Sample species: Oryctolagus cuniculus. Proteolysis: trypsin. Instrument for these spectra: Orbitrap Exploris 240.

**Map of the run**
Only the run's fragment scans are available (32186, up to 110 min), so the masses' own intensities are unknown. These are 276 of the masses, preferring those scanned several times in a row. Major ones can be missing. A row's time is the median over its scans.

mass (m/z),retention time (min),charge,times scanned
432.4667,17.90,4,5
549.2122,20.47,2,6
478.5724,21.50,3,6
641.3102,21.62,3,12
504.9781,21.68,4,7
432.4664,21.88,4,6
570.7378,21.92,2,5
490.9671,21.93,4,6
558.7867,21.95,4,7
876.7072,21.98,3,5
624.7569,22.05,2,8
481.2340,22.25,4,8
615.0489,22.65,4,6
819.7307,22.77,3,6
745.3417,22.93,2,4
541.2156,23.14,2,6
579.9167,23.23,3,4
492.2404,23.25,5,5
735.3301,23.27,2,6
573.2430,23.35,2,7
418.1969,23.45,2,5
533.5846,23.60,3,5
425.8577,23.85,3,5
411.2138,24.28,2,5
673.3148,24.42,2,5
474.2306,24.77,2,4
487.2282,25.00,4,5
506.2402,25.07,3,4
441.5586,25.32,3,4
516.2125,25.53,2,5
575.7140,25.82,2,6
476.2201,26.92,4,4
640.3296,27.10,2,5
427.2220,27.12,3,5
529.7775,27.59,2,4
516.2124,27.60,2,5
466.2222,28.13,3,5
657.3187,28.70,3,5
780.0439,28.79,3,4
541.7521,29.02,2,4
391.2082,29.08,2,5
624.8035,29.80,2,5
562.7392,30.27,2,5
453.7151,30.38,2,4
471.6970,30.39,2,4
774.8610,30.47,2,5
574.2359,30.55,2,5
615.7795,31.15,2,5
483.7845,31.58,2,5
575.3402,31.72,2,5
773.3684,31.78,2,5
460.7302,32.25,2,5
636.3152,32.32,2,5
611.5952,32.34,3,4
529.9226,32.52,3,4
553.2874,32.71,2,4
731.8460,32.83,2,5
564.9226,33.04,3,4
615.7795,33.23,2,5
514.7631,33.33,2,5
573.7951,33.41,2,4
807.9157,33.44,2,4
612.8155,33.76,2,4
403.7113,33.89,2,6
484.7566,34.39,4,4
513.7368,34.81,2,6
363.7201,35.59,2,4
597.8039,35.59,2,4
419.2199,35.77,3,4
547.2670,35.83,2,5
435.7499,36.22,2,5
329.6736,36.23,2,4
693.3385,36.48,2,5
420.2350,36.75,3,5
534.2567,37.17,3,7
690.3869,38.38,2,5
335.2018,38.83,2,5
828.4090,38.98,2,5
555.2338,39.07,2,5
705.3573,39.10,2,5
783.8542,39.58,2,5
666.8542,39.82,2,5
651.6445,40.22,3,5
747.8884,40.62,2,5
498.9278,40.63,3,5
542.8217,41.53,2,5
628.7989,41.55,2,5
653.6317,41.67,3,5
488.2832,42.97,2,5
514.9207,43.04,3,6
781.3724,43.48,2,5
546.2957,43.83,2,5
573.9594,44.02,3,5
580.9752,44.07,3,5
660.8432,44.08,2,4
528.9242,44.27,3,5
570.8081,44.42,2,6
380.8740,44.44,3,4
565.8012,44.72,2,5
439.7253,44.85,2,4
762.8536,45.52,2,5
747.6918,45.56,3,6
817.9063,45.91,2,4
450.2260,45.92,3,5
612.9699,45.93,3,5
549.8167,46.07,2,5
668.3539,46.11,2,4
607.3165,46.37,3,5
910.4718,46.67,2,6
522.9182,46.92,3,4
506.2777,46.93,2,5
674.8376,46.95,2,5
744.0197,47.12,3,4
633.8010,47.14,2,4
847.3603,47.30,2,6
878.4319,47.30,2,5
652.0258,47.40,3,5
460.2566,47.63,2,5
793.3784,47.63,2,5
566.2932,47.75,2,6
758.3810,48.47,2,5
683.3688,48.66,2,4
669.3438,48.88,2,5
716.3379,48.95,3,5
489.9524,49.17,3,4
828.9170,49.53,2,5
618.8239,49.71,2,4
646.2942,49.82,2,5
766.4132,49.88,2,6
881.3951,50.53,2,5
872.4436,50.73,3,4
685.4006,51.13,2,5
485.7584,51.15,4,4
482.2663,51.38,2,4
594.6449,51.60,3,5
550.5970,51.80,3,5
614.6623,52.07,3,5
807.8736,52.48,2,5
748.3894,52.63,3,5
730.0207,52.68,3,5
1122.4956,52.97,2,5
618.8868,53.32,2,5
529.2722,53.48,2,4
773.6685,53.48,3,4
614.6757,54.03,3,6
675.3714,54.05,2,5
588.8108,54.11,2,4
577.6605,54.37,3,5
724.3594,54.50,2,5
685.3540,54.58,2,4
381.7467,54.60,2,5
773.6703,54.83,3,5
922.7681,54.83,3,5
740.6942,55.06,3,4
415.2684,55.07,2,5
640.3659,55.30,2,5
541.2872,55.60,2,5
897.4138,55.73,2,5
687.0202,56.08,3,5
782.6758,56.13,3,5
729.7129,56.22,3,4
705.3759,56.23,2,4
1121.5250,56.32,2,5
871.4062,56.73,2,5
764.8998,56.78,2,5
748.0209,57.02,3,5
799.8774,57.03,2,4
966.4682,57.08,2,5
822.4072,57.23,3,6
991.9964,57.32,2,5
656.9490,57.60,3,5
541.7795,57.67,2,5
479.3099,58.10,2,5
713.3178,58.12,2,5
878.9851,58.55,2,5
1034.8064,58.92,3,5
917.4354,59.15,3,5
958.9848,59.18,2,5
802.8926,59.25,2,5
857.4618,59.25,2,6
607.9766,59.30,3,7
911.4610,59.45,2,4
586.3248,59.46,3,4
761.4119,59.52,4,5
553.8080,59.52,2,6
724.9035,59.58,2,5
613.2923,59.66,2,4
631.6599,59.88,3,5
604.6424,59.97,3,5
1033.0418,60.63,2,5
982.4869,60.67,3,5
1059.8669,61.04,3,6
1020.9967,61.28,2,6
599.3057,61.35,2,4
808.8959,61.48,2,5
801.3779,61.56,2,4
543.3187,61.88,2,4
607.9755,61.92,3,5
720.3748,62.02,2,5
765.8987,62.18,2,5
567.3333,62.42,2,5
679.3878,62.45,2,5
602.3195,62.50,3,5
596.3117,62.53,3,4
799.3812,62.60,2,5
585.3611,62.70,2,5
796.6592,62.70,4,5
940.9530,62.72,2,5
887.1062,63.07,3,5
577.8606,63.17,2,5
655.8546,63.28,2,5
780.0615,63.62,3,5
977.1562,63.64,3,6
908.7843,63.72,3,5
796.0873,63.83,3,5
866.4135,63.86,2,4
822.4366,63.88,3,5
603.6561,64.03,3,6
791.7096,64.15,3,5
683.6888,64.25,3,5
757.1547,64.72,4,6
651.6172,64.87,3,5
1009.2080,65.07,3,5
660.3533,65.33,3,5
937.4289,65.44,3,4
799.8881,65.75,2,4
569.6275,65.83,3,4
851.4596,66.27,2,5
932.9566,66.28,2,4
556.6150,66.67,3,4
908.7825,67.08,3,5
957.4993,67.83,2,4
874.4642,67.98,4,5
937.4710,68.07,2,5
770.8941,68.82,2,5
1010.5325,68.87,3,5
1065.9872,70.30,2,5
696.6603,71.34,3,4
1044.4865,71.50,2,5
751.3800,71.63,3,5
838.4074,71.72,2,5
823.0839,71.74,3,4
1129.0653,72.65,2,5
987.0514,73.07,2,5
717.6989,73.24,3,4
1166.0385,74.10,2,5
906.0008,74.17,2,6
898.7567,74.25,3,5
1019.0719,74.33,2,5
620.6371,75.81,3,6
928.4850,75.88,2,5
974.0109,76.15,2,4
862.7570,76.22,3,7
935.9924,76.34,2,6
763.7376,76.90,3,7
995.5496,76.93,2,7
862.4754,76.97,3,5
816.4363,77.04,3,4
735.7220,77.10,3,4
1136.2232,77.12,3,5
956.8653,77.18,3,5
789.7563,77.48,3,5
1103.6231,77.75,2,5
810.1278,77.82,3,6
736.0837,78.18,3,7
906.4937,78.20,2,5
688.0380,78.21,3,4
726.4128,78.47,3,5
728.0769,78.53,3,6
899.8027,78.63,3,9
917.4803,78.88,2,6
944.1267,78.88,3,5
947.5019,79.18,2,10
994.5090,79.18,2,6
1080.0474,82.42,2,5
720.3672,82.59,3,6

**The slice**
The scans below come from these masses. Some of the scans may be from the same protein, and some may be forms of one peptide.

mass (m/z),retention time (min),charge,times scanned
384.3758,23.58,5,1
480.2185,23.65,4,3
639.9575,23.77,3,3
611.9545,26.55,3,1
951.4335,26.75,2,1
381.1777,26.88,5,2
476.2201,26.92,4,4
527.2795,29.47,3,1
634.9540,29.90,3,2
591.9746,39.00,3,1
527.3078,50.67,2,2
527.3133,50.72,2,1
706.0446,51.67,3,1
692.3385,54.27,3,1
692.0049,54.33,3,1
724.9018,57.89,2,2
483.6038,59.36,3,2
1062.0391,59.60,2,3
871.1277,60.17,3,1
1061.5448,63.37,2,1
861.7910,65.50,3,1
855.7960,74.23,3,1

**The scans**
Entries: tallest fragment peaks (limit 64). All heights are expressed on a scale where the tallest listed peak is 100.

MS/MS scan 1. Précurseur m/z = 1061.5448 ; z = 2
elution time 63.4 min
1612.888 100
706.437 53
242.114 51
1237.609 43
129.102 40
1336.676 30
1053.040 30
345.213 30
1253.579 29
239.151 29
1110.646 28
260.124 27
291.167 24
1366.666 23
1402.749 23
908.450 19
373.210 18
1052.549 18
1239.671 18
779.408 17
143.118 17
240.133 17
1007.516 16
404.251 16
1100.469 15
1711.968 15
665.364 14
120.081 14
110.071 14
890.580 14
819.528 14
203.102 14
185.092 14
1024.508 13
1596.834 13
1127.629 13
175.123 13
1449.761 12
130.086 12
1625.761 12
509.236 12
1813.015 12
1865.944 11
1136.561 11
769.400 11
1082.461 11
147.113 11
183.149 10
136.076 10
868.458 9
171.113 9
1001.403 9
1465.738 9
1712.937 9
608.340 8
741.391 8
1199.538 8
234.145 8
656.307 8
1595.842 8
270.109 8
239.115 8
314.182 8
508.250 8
Rank 1: QKGPDFLVTEVENGGFLGSK 0.99
Source protein: Pyruvate kinase PKM (PKM, P11974)
Fragment matches: y1 147.113; y2 234.145; y3 291.167; y4 404.251; y6 608.340; y7 665.364; y8 779.408; y9 908.450; y10 1007.516; y11 1136.561; y12 1237.609; y13 1336.676; y14 1449.761; y15 1596.834; y18 1865.944; b3 314.182; y1-H2O 129.102; y1-NH3 130.086; b2-H2O 239.151; b2-NH3 240.133; b5-H2O 508.250; b5-NH3 509.236; b6-NH3 656.307; b8-NH3 868.458; precursor-H2O²⁺ 1052.549; precursor-NH3²⁺ 1053.040; GPD internal 270.109; Imm-F 120.081
Probably co-isolated: TTGIVMDSGDGVTHTVPIYEGYALPHAILR (3+, m/z 1061.88): b2 203.102; b3 260.124; b4 373.210; y6 706.437; y10 1110.646; y12 1402.749; y14 1612.888; y16 1813.015

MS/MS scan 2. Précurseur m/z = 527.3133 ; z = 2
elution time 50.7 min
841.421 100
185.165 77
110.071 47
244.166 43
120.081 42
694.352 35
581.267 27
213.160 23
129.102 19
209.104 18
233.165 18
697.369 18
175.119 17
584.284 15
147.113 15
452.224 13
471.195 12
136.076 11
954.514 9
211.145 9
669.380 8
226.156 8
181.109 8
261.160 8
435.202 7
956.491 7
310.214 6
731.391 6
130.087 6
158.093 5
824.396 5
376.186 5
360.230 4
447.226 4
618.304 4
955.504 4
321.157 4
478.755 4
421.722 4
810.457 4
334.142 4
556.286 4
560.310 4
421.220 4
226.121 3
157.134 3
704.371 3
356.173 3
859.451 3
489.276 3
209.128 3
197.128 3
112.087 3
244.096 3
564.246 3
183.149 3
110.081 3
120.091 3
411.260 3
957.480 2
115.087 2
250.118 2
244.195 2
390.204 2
Rank 1: HAFDLLLPK 0.90
Source protein: Adenylosuccinate lyase (ADSL, A0A5F9D1F8)
Fragment matches: y1 147.113; y2 244.166; b2 209.104; b3 356.173; b4 471.195; b5 584.284; b6 697.369; b7 810.457; y1-H2O 129.102; y1-NH3 130.087; y2-H2O 226.156; a2 181.109; a5 556.286; AFD internal 334.142; FDL internal 376.186; AFDL internal 447.226; Imm-H 110.071; Imm-F 120.081
Probably co-isolated: VIFLENYR (2+, m/z 527.29): y1 175.119; b2 213.160; b3 360.230; y3 452.224; y4 581.267; y5 694.352; y6 841.421

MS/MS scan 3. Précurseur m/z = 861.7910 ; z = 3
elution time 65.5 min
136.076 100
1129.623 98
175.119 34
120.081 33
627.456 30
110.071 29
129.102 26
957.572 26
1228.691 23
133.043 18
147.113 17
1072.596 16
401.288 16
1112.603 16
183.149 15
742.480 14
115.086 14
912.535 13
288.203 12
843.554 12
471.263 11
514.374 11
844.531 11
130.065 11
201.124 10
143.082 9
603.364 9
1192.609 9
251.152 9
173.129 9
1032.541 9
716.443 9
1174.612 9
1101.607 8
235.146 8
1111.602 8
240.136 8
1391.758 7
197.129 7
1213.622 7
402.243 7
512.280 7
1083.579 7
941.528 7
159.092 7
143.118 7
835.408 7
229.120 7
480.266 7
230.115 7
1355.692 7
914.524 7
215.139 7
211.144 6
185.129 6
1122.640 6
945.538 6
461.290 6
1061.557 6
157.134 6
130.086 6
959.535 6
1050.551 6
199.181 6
Rank 1: AAPIIHLGATSC(+57.02)YVGDNTDLIILR 0.99
Source protein: Adenylosuccinate lyase (ADSL, A0A5F9D1F8)
Fragment matches: y1 175.119; y2 288.203; y3 401.288; y4 514.374; y5 627.456; y6 742.480; y8 957.572; y9 1072.596; y10 1129.623; y11 1228.691; y12 1391.758; b2 143.082; b3 240.136; b6 603.364; b7 716.443; b10 945.538; b12 1192.609; b13 1355.692; y10-H2O 1111.602; y10-NH3 1112.603; y19-H2O²⁺ 1050.551; b12-H2O 1174.612; a2 115.086; PI-CO internal 183.149; DL-CO internal 201.124; PI internal 211.144; DL internal 229.120; GAT internal 230.115; IH internal 251.152; PIIH internal 461.290; Imm-H 110.071; Imm-C(cam) 133.043; Imm-Y 136.076

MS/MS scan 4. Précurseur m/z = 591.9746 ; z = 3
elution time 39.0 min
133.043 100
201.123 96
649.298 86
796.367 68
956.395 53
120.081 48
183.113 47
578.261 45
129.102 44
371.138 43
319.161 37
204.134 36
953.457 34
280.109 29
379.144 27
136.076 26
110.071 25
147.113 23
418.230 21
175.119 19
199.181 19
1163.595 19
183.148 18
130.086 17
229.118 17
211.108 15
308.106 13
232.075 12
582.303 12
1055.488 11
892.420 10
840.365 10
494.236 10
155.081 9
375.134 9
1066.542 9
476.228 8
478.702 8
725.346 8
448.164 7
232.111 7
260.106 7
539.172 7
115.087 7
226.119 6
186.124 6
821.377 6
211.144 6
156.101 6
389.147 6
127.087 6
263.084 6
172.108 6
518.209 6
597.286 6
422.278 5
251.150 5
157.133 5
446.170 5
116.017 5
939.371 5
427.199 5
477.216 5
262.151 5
Rank 1: QAGPASVPLGTEEDFKK 0.90
Source protein: Protein disulfide-isomerase (PDIA3, B7NZF1)
Fragment matches: y1 147.113; y3 422.278; y8 953.457; y9 1066.542; y10 1163.595; y10²⁺ 582.303; y1-H2O 129.102; y1-NH3 130.086; b6-H2O 494.236; a2 172.108; Imm-F 120.081

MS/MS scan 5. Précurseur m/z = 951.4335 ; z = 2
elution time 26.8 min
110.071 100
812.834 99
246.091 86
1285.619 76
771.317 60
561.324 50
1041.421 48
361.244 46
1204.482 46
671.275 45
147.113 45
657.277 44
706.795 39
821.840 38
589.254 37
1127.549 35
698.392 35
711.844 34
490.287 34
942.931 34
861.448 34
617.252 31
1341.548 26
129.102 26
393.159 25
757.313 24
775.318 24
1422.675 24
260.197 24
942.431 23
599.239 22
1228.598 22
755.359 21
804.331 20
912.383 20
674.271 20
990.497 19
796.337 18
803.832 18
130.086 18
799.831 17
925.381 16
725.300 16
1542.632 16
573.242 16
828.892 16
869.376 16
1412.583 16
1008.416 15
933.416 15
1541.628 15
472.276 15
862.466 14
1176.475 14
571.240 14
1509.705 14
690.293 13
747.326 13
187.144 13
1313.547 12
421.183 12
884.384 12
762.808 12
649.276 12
Rank 1: MNFSHGTHEYHAETIK 0.99
Source protein: Pyruvate kinase PKM (PKM, P11974)
Fragment matches: y1 147.113; y2 260.197; y3 361.244; y4 490.287; y5 561.324; y7 861.448; y8 990.497; y9 1127.549; y10 1228.598; y11 1285.619; y12 1422.675; y12²⁺ 711.844; y13 1509.705; y13²⁺ 755.359; y14²⁺ 828.892; b2 246.091; b3 393.159; b5 617.252; b6 674.271; b7 775.318; b8 912.383; b9 1041.421; b10 1204.482; b11 1341.548; b11²⁺ 671.275; b12 1412.583; b12²⁺ 706.795; b13 1541.628; b13²⁺ 771.317; b14²⁺ 821.840; y1-H2O 129.102; y1-NH3 130.086; y4-H2O 472.276; b5-H2O 599.239; b7-H2O 757.313; b13-NH3²⁺ 762.808; b14-H2O²⁺ 812.834; b15-H2O²⁺ 869.376; a5 589.254; a7 747.326; a8 884.384; a11 1313.547; precursor-H2O²⁺ 942.431; Imm-H 110.071; precursor-H2O²⁺ iso1 942.931; b13 iso1 1542.632

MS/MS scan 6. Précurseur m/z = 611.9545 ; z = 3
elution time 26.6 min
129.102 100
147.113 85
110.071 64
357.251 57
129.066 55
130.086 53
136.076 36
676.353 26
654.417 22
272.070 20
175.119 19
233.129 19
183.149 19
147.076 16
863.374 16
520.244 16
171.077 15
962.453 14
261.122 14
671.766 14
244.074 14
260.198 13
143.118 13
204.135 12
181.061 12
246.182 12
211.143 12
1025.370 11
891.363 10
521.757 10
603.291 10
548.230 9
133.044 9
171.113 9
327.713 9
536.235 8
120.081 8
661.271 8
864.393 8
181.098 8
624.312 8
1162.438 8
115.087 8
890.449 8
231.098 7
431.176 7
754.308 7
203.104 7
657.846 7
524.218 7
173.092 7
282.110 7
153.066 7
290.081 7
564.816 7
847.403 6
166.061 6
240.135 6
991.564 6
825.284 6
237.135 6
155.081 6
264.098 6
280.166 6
Rank 1: EC(+57.02)TEGEHAEHPTVPLK 0.99
Source protein: Tripartite motif-containing protein 2 (TRIM2, A0A5F9DNX0)
Fragment matches: y1 147.113; y2 260.198; y3 357.251; y6 654.417; y6²⁺ 327.713; y9 991.564; y10²⁺ 564.816; y12²⁺ 657.846; b2 290.081; y1-H2O 129.102; y1-NH3 130.086; b2-H2O 272.070; b7-H2O 825.284; b9-H2O 1025.370; b10-H2O 1162.438; Imm-H 110.071; Imm-C(cam) 133.044

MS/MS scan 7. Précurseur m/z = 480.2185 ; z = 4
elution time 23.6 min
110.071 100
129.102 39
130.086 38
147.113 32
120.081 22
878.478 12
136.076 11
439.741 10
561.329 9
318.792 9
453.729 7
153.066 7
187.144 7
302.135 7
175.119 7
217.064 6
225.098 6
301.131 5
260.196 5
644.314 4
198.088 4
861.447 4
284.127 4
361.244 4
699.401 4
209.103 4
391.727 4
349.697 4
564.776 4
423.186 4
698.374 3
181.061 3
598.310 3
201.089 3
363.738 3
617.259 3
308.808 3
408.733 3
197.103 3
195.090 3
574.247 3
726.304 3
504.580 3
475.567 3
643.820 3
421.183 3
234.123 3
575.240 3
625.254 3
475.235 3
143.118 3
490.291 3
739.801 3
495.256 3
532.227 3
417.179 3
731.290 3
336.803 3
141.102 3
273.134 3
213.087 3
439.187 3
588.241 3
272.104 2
Relative to scan 5, the neutral mass is about 15.99 Da heavier. Shared peaks include that scan's y1, y2, y3, y4, y5 and y7.
Rank 1: M(+15.99)NFSHGTHEYHAETIK 0.90
Source protein: Pyruvate kinase PKM (PKM, P11974)
Fragment matches: y1 147.113; y2 260.196; y3 361.244; y4 490.291; y5 561.329; y6 698.374; y6²⁺ 349.697; y7 861.447; y1-H2O 129.102; y1-NH3 130.086; b2-CH4SO 198.088; HG internal 195.090; SH-CO internal 197.103; AE internal 201.089; HA internal 209.103; SH internal 225.098; YH-CO internal 273.134; AET-H2O internal 284.127; YH internal 301.131; AET internal 302.135; Imm-H 110.071; Imm-F 120.081; Imm-Y 136.076

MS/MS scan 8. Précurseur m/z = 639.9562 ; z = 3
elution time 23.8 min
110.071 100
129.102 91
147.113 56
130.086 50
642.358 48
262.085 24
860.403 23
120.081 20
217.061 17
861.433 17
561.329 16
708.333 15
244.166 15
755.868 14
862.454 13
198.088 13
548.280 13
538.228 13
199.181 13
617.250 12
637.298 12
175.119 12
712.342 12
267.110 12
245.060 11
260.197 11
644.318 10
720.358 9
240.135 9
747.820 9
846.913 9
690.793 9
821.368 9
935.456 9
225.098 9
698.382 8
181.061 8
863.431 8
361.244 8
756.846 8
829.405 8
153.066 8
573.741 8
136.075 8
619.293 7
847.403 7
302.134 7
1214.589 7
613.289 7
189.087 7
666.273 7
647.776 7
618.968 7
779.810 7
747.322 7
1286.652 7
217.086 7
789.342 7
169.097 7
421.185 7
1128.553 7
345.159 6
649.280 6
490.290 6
The same neutral mass as scan 7, in a different charge state and at about the same time. The peaks in common include that scan's y1, y2, y3, y4, y5 and y6.
Rank 1: M(+15.99)NFSHGTHEYHAETIK 0.99
Source protein: Pyruvate kinase PKM (PKM, P11974)
Fragment matches: y1 147.113; y2 260.197; y3 361.244; y4 490.290; y5 561.329; y6 698.382; b2 262.085; y1-H2O 129.102; y1-NH3 130.086; b2-CH4SO 198.088; b2-NH3 245.060; b3-CH4SO 345.159; AET internal 302.134; Imm-H 110.071; Imm-F 120.081; Imm-Y 136.075

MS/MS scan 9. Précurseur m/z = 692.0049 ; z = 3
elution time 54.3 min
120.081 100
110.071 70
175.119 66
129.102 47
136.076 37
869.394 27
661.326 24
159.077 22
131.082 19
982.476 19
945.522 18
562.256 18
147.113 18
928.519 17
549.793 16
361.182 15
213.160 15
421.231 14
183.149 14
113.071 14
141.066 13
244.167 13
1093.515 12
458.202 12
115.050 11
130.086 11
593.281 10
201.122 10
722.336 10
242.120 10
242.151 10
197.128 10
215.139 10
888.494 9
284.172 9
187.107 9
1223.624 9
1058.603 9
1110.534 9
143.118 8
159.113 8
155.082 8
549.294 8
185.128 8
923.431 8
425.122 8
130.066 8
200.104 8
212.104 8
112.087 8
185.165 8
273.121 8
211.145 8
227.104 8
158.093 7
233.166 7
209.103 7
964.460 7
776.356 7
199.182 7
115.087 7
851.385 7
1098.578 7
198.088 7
Rank 1: GTTGTQASFLQLFEGDHHK 0.99
Source protein: Adenylosuccinate lyase (ADSL, A0A5F9D1F8)
Fragment matches: y1 147.113; y2 284.172; y3 421.231; y5 593.281; y7 869.394; y8 982.476; y9 1110.534; y10 1223.624; b2 159.077; b9 851.385; y1-H2O 129.102; y1-NH3 130.086; y9-NH3 1093.515; b2-H2O 141.066; a2 131.082; Imm-H 110.071; Imm-F 120.081

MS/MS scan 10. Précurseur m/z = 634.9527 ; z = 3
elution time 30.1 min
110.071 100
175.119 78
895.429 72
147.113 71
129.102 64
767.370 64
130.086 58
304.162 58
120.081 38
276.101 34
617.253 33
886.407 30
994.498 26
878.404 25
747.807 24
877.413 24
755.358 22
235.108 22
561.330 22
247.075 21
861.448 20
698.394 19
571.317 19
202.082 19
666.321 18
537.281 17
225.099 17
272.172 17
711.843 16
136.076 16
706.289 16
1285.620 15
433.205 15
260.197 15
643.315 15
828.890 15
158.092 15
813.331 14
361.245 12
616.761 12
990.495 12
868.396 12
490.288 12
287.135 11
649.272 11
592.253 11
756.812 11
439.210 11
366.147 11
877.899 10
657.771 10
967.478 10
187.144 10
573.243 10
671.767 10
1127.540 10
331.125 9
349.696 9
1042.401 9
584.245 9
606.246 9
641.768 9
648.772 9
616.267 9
Relative to scan 5, the neutral mass is about 0.98 Da heavier. Shared peaks include that scan's y5, y7, y8, y9, y11, y12²⁺, y13²⁺ and y14²⁺. Shifted by that mass, divided by the ion's charge: scan 5's b2 to 247.075, b9 to 1042.401, b11²⁺ to 671.767.
Rank 1: MN(+0.98)FSHGTHEYHAETIK 0.99
Source protein: Pyruvate kinase PKM (PKM, P11974)
Fragment matches: y1 147.113; y2 260.197; y3 361.245; y4 490.288; y5 561.330; y6²⁺ 349.696; y7 861.448; y8 990.495; y9 1127.540; y11 1285.620; y11²⁺ 643.315; y12²⁺ 711.843; y13²⁺ 755.358; y14²⁺ 828.890; y15²⁺ 886.407; b2 247.075; b9 1042.401; b11²⁺ 671.767; y1-H2O 129.102; y1-NH3 130.086; y15-NH3²⁺ 877.899; b14-H2O²⁺ 813.331; a3 366.147; SH internal 225.099; FS internal 235.108; Imm-H 110.071; Imm-F 120.081; Imm-Y 136.076

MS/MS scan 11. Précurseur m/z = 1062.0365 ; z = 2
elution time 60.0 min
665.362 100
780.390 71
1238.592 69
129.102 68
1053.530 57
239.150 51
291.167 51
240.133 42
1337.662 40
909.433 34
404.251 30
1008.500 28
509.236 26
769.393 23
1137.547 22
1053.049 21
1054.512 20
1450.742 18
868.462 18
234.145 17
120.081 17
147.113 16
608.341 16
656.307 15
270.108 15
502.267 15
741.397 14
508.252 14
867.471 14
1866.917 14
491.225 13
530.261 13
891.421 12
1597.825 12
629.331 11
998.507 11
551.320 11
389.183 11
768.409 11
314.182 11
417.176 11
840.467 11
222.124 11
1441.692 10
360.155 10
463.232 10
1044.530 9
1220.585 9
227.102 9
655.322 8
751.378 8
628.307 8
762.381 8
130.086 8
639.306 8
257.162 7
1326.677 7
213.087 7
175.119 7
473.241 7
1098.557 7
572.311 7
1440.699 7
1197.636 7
Compared with scan 1, this peptide measures about 0.98 Da heavier. The peaks in common include scan 1's b3, y1, y2, y3, y4, y6 and y7. Moved by the same mass: that scan's y8 to 780.390, y9 to 909.433, y10 to 1008.500, y11 to 1137.547, y12 to 1238.592.
Rank 1: QKGPDFLVTEVEN(+0.98)GGFLGSK 0.99
Source protein: Pyruvate kinase PKM (PKM, P11974)
Fragment matches: y1 147.113; y2 234.145; y3 291.167; y4 404.251; y5 551.320; y6 608.341; y7 665.362; y8 780.390; y9 909.433; y10 1008.500; y11 1137.547; y12 1238.592; y13 1337.662; y14 1450.742; y15 1597.825; y18 1866.917; b2 257.162; b3 314.182; y1-H2O 129.102; y1-NH3 130.086; y8-H2O 762.381; y9-H2O 891.421; y12-H2O 1220.585; b2-H2O 239.150; b2-NH3 240.133; b5-H2O 508.252; b5-NH3 509.236; b6-H2O 655.322; b6-NH3 656.307; b7-H2O 768.409; b7-NH3 769.393; b8-H2O 867.471; b8-NH3 868.462; b10-NH3 1098.557; b13-H2O 1440.699; b13-NH3 1441.692; precursor-NH3²⁺ 1053.530; PD internal 213.087; GPD internal 270.108; PDF internal 360.155; GPDF internal 417.176; PDFL internal 473.241; PDFLV internal 572.311; Imm-F 120.081

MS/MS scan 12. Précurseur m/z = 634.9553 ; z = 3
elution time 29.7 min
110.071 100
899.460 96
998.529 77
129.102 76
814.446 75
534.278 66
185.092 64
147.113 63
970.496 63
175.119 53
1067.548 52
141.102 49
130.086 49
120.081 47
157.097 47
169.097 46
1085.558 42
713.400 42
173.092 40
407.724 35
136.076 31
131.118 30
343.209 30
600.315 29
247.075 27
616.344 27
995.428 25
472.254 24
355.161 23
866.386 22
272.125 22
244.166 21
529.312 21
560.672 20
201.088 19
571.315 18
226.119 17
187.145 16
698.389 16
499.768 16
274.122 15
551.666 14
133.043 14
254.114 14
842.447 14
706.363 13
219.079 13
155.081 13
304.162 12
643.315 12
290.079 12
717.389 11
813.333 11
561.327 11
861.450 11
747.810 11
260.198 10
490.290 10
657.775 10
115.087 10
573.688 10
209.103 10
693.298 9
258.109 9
Same precursor as scan 10 and at about the same time. Shared peaks include that scan's b2, y1, y2, y4, y5, y7 and y11²⁺.
Rank 1: MN(+0.98)FSHGTHEYHAETIK 0.90
Source protein: Pyruvate kinase PKM (PKM, P11974)
Fragment matches: y1 147.113; y2 260.198; y4 490.290; y5 561.327; y6 698.389; y7 861.450; y11²⁺ 643.315; b2 247.075; y1-H2O 129.102; y1-NH3 130.086; b14-H2O²⁺ 813.333; a2 219.079; Imm-H 110.071; Imm-F 120.081; Imm-Y 136.076

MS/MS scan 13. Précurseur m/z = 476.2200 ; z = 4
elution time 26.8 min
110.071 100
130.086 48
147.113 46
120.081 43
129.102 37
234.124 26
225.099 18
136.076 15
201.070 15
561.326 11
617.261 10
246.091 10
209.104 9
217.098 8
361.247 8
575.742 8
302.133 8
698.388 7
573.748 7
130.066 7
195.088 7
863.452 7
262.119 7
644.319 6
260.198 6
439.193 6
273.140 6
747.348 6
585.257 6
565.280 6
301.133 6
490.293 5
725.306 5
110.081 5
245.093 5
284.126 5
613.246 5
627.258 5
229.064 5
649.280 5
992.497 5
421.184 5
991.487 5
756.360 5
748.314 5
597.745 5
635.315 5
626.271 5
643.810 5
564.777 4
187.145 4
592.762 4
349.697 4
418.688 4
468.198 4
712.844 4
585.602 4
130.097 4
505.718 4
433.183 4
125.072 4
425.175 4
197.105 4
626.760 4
The same neutral mass as scan 5, at another charge and at about the same time. Shared peaks include scan 5's b2, y1, y2, y3, y4 and y5.
Rank 1: MNFSHGTHEYHAETIK 0.99
Source protein: Pyruvate kinase PKM (PKM, P11974)
Fragment matches: y1 147.113; y2 260.198; y3 361.247; y4 490.293; y5 561.326; y6 698.388; y6²⁺ 349.697; b2 246.091; y1-H2O 129.102; y1-NH3 130.086; b2-NH3 229.064; HG internal 195.088; SH-CO internal 197.105; HA internal 209.104; SH internal 225.099; NF-CO internal 234.124; NF internal 262.119; AET-H2O internal 284.126; YH internal 301.133; AET internal 302.133; HAET internal 439.193; Imm-H 110.071; Imm-F 120.081; Imm-Y 136.076

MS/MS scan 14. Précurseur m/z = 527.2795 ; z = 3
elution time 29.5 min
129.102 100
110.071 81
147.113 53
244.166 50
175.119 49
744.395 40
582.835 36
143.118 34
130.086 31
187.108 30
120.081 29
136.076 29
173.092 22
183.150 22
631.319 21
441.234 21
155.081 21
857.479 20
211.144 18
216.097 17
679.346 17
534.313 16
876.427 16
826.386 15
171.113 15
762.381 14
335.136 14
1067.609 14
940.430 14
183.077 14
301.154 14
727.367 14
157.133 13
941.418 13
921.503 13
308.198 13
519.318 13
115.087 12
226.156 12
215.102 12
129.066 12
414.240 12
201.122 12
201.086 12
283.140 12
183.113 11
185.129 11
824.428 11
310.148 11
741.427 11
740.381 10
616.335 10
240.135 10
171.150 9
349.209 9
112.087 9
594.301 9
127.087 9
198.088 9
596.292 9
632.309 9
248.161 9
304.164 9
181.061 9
Rank 1: EATNPPIIQDEKPK 0.99
Source protein: Protein disulfide-isomerase (PDIA3, B7NZF1)
Fragment matches: y1 147.113; y2 244.166; y5 616.335; y6 744.395; y7 857.479; y9 1067.609; y9²⁺ 534.313; y10²⁺ 582.835; b2 201.086; y1-H2O 129.102; y1-NH3 130.086; y2-H2O 226.156; y6-NH3 727.367; b2-H2O 183.077; a2 173.092; PPI internal 308.198

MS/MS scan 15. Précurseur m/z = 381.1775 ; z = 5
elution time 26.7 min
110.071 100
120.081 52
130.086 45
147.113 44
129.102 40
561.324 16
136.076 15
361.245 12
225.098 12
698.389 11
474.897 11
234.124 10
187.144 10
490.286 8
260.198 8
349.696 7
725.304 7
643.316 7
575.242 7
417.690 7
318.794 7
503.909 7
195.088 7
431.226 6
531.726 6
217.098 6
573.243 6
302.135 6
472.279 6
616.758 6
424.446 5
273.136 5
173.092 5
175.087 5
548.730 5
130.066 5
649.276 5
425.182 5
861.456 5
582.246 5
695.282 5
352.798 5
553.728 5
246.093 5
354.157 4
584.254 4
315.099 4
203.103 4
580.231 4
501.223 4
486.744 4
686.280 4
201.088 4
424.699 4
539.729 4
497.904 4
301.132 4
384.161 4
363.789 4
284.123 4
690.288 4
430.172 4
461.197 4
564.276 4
The same neutral mass as scan 13, in a different charge state and at about the same time. Recurring here: that scan's b2, y1, y2, y3, y4, y5, y6 and y6²⁺.
Rank 1: MNFSHGTHEYHAETIK 0.99
Source protein: Pyruvate kinase PKM (PKM, P11974)
Fragment matches: y1 147.113; y2 260.198; y3 361.245; y4 490.286; y5 561.324; y6 698.389; y6²⁺ 349.696; y7 861.456; y7²⁺ 431.226; y9²⁺ 564.276; y11²⁺ 643.316; y12³⁺ 474.897; y13³⁺ 503.909; b2 246.093; y1-H2O 129.102; y1-NH3 130.086; y4-H2O 472.279; y8-H2O²⁺ 486.744; AE-CO internal 173.092; HG internal 195.088; AE internal 201.088; SH internal 225.098; YH-CO internal 273.136; AET-H2O internal 284.123; YH internal 301.132; AET internal 302.135; GTHE internal 425.182; HEY internal 430.172; Imm-H 110.071; Imm-F 120.081; Imm-Y 136.076

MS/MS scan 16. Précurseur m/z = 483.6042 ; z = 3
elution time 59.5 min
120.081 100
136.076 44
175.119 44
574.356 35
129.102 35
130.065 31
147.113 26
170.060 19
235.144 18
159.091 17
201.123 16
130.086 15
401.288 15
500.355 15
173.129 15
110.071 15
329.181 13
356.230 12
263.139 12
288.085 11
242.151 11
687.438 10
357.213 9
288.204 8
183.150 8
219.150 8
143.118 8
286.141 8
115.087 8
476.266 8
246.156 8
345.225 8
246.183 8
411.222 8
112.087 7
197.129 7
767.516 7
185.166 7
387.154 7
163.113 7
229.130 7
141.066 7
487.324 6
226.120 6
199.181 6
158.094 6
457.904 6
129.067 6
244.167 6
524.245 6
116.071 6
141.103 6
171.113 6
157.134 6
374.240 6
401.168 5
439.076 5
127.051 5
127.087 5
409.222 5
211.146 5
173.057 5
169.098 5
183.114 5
Rank 1: VYVDDGLISLQVK 0.99
Source protein: Pyruvate kinase PKM (PKM, P11974)
Fragment matches: y1 147.113; y2 246.183; y3 374.240; y4 487.324; y4²⁺ 244.167; y5 574.356; y6 687.438; b2 263.139; y1-H2O 129.102; y1-NH3 130.086; y3-H2O 356.230; y3-NH3 357.213; a2 235.144; DGL internal 286.141; DDG internal 288.085; SLQ internal 329.181; VDDG internal 387.154; DDGL internal 401.168; Imm-Y 136.076

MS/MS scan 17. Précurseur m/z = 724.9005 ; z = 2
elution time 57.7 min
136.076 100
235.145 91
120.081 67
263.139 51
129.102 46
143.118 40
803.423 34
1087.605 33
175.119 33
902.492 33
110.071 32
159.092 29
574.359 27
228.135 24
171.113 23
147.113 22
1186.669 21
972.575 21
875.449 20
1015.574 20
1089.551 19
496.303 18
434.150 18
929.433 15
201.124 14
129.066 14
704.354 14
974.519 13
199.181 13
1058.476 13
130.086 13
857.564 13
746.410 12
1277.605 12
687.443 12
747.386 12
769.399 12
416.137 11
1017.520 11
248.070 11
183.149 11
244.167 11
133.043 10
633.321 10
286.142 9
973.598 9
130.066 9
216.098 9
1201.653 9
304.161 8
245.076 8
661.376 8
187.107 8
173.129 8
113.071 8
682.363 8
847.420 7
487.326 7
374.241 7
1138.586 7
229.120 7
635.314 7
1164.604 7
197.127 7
Same neutral mass as scan 16, in a different charge state, but 2 min earlier. Shared peaks include scan 16's b2, y1, y3, y4, y5 and y6.
Rank 1: VYVDDGLISLQVK 0.99
Source protein: Pyruvate kinase PKM (PKM, P11974)
Fragment matches: y1 147.113; y3 374.241; y4 487.326; y5 574.359; y6 687.443; y9 972.575; y10 1087.605; y11 1186.669; b2 263.139; b8 875.449; y1-H2O 129.102; y1-NH3 130.086; a2 235.145; DGL internal 286.142; Imm-Y 136.076

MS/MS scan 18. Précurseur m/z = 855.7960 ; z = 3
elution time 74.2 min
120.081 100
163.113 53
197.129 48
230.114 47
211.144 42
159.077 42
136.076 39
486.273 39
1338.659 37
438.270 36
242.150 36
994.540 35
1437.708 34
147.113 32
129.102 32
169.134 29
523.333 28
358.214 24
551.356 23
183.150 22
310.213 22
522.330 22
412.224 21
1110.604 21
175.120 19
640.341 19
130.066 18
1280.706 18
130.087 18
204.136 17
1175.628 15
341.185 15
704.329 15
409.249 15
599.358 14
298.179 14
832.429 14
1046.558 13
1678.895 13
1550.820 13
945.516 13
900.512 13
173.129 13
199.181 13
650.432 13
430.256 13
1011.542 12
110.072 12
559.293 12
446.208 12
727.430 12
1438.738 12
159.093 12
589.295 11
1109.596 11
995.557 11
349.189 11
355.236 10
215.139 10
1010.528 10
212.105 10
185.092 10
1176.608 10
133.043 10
Rank 1: no reliable match

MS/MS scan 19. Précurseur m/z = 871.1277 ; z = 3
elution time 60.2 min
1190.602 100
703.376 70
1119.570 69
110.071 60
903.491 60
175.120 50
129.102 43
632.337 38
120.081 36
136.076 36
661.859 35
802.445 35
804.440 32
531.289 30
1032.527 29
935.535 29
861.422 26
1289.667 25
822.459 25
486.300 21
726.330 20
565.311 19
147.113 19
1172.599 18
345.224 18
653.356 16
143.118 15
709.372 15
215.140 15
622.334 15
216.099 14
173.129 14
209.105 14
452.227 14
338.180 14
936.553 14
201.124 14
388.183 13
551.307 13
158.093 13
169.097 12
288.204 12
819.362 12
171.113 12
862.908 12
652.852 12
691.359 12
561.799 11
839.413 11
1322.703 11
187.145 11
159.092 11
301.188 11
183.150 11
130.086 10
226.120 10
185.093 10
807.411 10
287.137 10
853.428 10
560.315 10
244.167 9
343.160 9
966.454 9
Rank 1: SIHNLGSILTTNAVASETVATGEGLR 0.99
Source protein: Tripartite motif-containing protein 2 (TRIM2, A0A5F9DNX0)
Fragment matches: y1 175.120; y2 288.204; y3 345.224; y5 531.289; y6 632.337; y7 703.376; y8 802.445; y9 903.491; y10 1032.527; y11 1119.570; y12 1190.602; y13 1289.667; b2 201.124; b3 338.180; b4 452.227; b5 565.311; b6 622.334; b7 709.372; b8 822.459; b9 935.535; b13 1322.703; b13²⁺ 661.859; y1-NH3 158.093; y12-H2O 1172.599; b7-H2O 691.359; b8-H2O 804.440; b11-H2O²⁺ 560.315; b13-H2O²⁺ 652.852; a2 173.129; LG-CO internal 143.118; LG internal 171.113; LT-CO internal 187.145; LT internal 215.140; TN internal 216.099; TNA internal 287.137; TTNA internal 388.183; Imm-H 110.071; b13-H2O²⁺ iso1 653.356

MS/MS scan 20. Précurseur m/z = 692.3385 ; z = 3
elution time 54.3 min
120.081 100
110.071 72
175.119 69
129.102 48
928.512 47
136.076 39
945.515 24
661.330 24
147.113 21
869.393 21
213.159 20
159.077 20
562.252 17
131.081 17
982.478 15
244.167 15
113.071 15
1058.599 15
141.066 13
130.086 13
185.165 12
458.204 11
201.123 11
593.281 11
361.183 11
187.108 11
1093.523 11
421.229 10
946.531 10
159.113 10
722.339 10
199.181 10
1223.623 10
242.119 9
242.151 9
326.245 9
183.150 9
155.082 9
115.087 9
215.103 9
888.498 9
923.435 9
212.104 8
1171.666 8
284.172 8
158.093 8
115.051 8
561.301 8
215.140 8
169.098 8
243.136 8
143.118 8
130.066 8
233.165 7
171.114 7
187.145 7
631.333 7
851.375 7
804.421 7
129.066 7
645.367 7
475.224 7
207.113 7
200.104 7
Rank 1: GTTGTQASFLQLFEGDHHK as its M+1 isotope 0.90
Source protein: Adenylosuccinate lyase (ADSL, A0A5F9D1F8)
Fragment matches: y1 147.113; y2 284.172; y3 421.229; y5 593.281; y7 869.393; y8 982.478; y10 1223.623; b2 159.077; y1-H2O 129.102; y1-NH3 130.086; b2-H2O 141.066; a2 131.081; Imm-H 110.071; Imm-F 120.081

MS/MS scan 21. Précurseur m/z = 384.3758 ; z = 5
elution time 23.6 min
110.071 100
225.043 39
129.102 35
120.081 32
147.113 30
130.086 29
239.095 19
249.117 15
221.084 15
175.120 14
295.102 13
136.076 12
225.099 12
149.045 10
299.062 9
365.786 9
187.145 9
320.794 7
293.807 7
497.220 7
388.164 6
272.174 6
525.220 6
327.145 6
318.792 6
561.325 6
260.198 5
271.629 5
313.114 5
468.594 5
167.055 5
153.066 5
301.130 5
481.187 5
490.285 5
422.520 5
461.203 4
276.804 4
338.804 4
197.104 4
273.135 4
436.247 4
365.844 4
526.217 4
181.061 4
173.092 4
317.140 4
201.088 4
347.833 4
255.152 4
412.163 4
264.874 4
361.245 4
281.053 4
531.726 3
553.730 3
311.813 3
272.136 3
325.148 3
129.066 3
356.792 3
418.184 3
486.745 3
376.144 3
Same neutral mass as scan 7, at another charge and at about the same time. Shared peaks include that scan's y1, y2, y3, y4 and y5.
Rank 1: M(+15.99)NFSHGTHEYHAETIK 0.85
Source protein: Pyruvate kinase PKM (PKM, P11974)
Fragment matches: y1 147.113; y2 260.198; y3 361.245; y4 490.285; y5 561.325; y1-H2O 129.102; y1-NH3 130.086; y8-H2O²⁺ 486.745; Imm-H 110.071; Imm-F 120.081; Imm-Y 136.076

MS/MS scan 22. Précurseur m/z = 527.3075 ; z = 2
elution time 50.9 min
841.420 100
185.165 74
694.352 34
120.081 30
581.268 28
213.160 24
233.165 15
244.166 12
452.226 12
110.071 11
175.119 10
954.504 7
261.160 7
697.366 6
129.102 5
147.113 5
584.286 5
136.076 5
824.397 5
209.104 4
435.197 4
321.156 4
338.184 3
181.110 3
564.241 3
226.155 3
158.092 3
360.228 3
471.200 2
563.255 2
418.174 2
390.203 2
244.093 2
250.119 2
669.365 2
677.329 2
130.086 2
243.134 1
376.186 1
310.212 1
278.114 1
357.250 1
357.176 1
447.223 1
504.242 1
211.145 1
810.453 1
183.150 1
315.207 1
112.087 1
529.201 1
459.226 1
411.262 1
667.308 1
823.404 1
Same precursor as scan 2 and at about the same time. Shared peaks include that scan's b2, b4, b5, b6, b7, y1 and y2.
Rank 1: HAFDLLLPK 0.99
Source protein: Adenylosuccinate lyase (ADSL, A0A5F9D1F8)
Fragment matches: y1 147.113; y2 244.166; y3 357.250; b2 209.104; b4 471.200; b5 584.286; b6 697.366; b7 810.453; y1-H2O 129.102; y1-NH3 130.086; y2-H2O 226.155; a2 181.110; Imm-H 110.071; Imm-F 120.081
Probably co-isolated: VIFLENYR (2+, m/z 527.29): y1 175.119; b2 213.160; y2 338.184; b3 360.228; y3 452.226; y4 581.268; y5 694.352; y6 841.420; y7 954.504

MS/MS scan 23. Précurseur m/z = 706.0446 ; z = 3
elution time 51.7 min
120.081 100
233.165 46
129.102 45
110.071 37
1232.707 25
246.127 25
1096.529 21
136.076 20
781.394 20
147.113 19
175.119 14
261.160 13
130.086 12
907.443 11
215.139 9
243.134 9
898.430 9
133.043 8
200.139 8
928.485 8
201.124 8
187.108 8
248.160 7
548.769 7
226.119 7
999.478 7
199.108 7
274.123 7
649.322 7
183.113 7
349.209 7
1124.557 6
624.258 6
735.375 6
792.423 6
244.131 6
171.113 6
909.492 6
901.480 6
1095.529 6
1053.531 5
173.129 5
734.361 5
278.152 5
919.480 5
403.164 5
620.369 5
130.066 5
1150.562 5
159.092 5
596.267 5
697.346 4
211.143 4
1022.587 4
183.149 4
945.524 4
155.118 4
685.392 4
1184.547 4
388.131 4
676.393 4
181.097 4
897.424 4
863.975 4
Rank 1: FLEEEVHPLLKPYGSVMK 0.99
Source protein: Adenylosuccinate lyase (ADSL, A0A5F9D1F8)
Fragment matches: y1 147.113; y2 278.152; y7 781.394; y8 909.492; y9 1022.587; y11 1232.707; y12²⁺ 685.392; y15²⁺ 863.975; y16²⁺ 928.485; b2 261.160; y1-H2O 129.102; y1-NH3 130.086; y12-H2O²⁺ 676.393; y16-H2O²⁺ 919.480; a2 233.165; PL-CO internal 183.149; SV internal 187.108; PL internal 211.143; LE-CO internal 215.139; GSV-H2O internal 226.119; LE internal 243.134; GSV internal 244.131; Imm-H 110.071; Imm-F 120.081; Imm-Y 136.076

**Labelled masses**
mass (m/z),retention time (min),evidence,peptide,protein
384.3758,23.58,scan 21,M(+15.99)NFSHGTHEYHAETIK,PKM
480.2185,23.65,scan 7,M(+15.99)NFSHGTHEYHAETIK,PKM
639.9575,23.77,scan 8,M(+15.99)NFSHGTHEYHAETIK,PKM
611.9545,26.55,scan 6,EC(+57.02)TEGEHAEHPTVPLK,TRIM2
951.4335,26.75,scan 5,MNFSHGTHEYHAETIK,PKM
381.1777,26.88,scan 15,MNFSHGTHEYHAETIK,PKM
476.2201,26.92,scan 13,MNFSHGTHEYHAETIK,PKM
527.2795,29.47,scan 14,EATNPPIIQDEKPK,PDIA3
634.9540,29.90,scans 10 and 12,MN(+0.98)FSHGTHEYHAETIK,PKM
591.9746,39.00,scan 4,QAGPASVPLGTEEDFKK,PDIA3
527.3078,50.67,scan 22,HAFDLLLPK,ADSL
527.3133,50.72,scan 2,HAFDLLLPK,ADSL
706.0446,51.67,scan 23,FLEEEVHPLLKPYGSVMK,ADSL
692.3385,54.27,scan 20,GTTGTQASFLQLFEGDHHK as its M+1 isotope,ADSL
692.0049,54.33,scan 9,GTTGTQASFLQLFEGDHHK,ADSL
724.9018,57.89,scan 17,VYVDDGLISLQVK,PKM
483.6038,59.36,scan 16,VYVDDGLISLQVK,PKM
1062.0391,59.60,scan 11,QKGPDFLVTEVEN(+0.98)GGFLGSK,PKM
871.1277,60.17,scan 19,SIHNLGSILTTNAVASETVATGEGLR,TRIM2
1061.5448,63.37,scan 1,QKGPDFLVTEVENGGFLGSK,PKM
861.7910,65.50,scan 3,AAPIIHLGATSC(+57.02)YVGDNTDLIILR,ADSL
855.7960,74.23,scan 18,not assigned,-

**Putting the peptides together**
- Scans 1, 5, 7, 8, 10, 11, 12, 13, 15, 16, 17 and 21: 3 peptides of Pyruvate kinase PKM (PKM, P11974). These scans cover residues 74-89 and 174-206 of its 531 residues.
- Scans 2, 3, 9, 20, 22 and 23: 4 peptides of Adenylosuccinate lyase (ADSL, A0A5F9D1F8). These scans cover residues 116-148, 214-232 and 474-491 of its 498 residues.
- Scans 4 and 14: 2 peptides of Protein disulfide-isomerase (PDIA3, B7NZF1). These scans cover residues 128-144 and 480-493 of its 502 residues.
- Scans 6 and 19: 2 peptides of Tripartite motif-containing protein 2 (TRIM2, A0A5F9DNX0). These scans cover residues 190-205 and 361-386 of its 794 residues.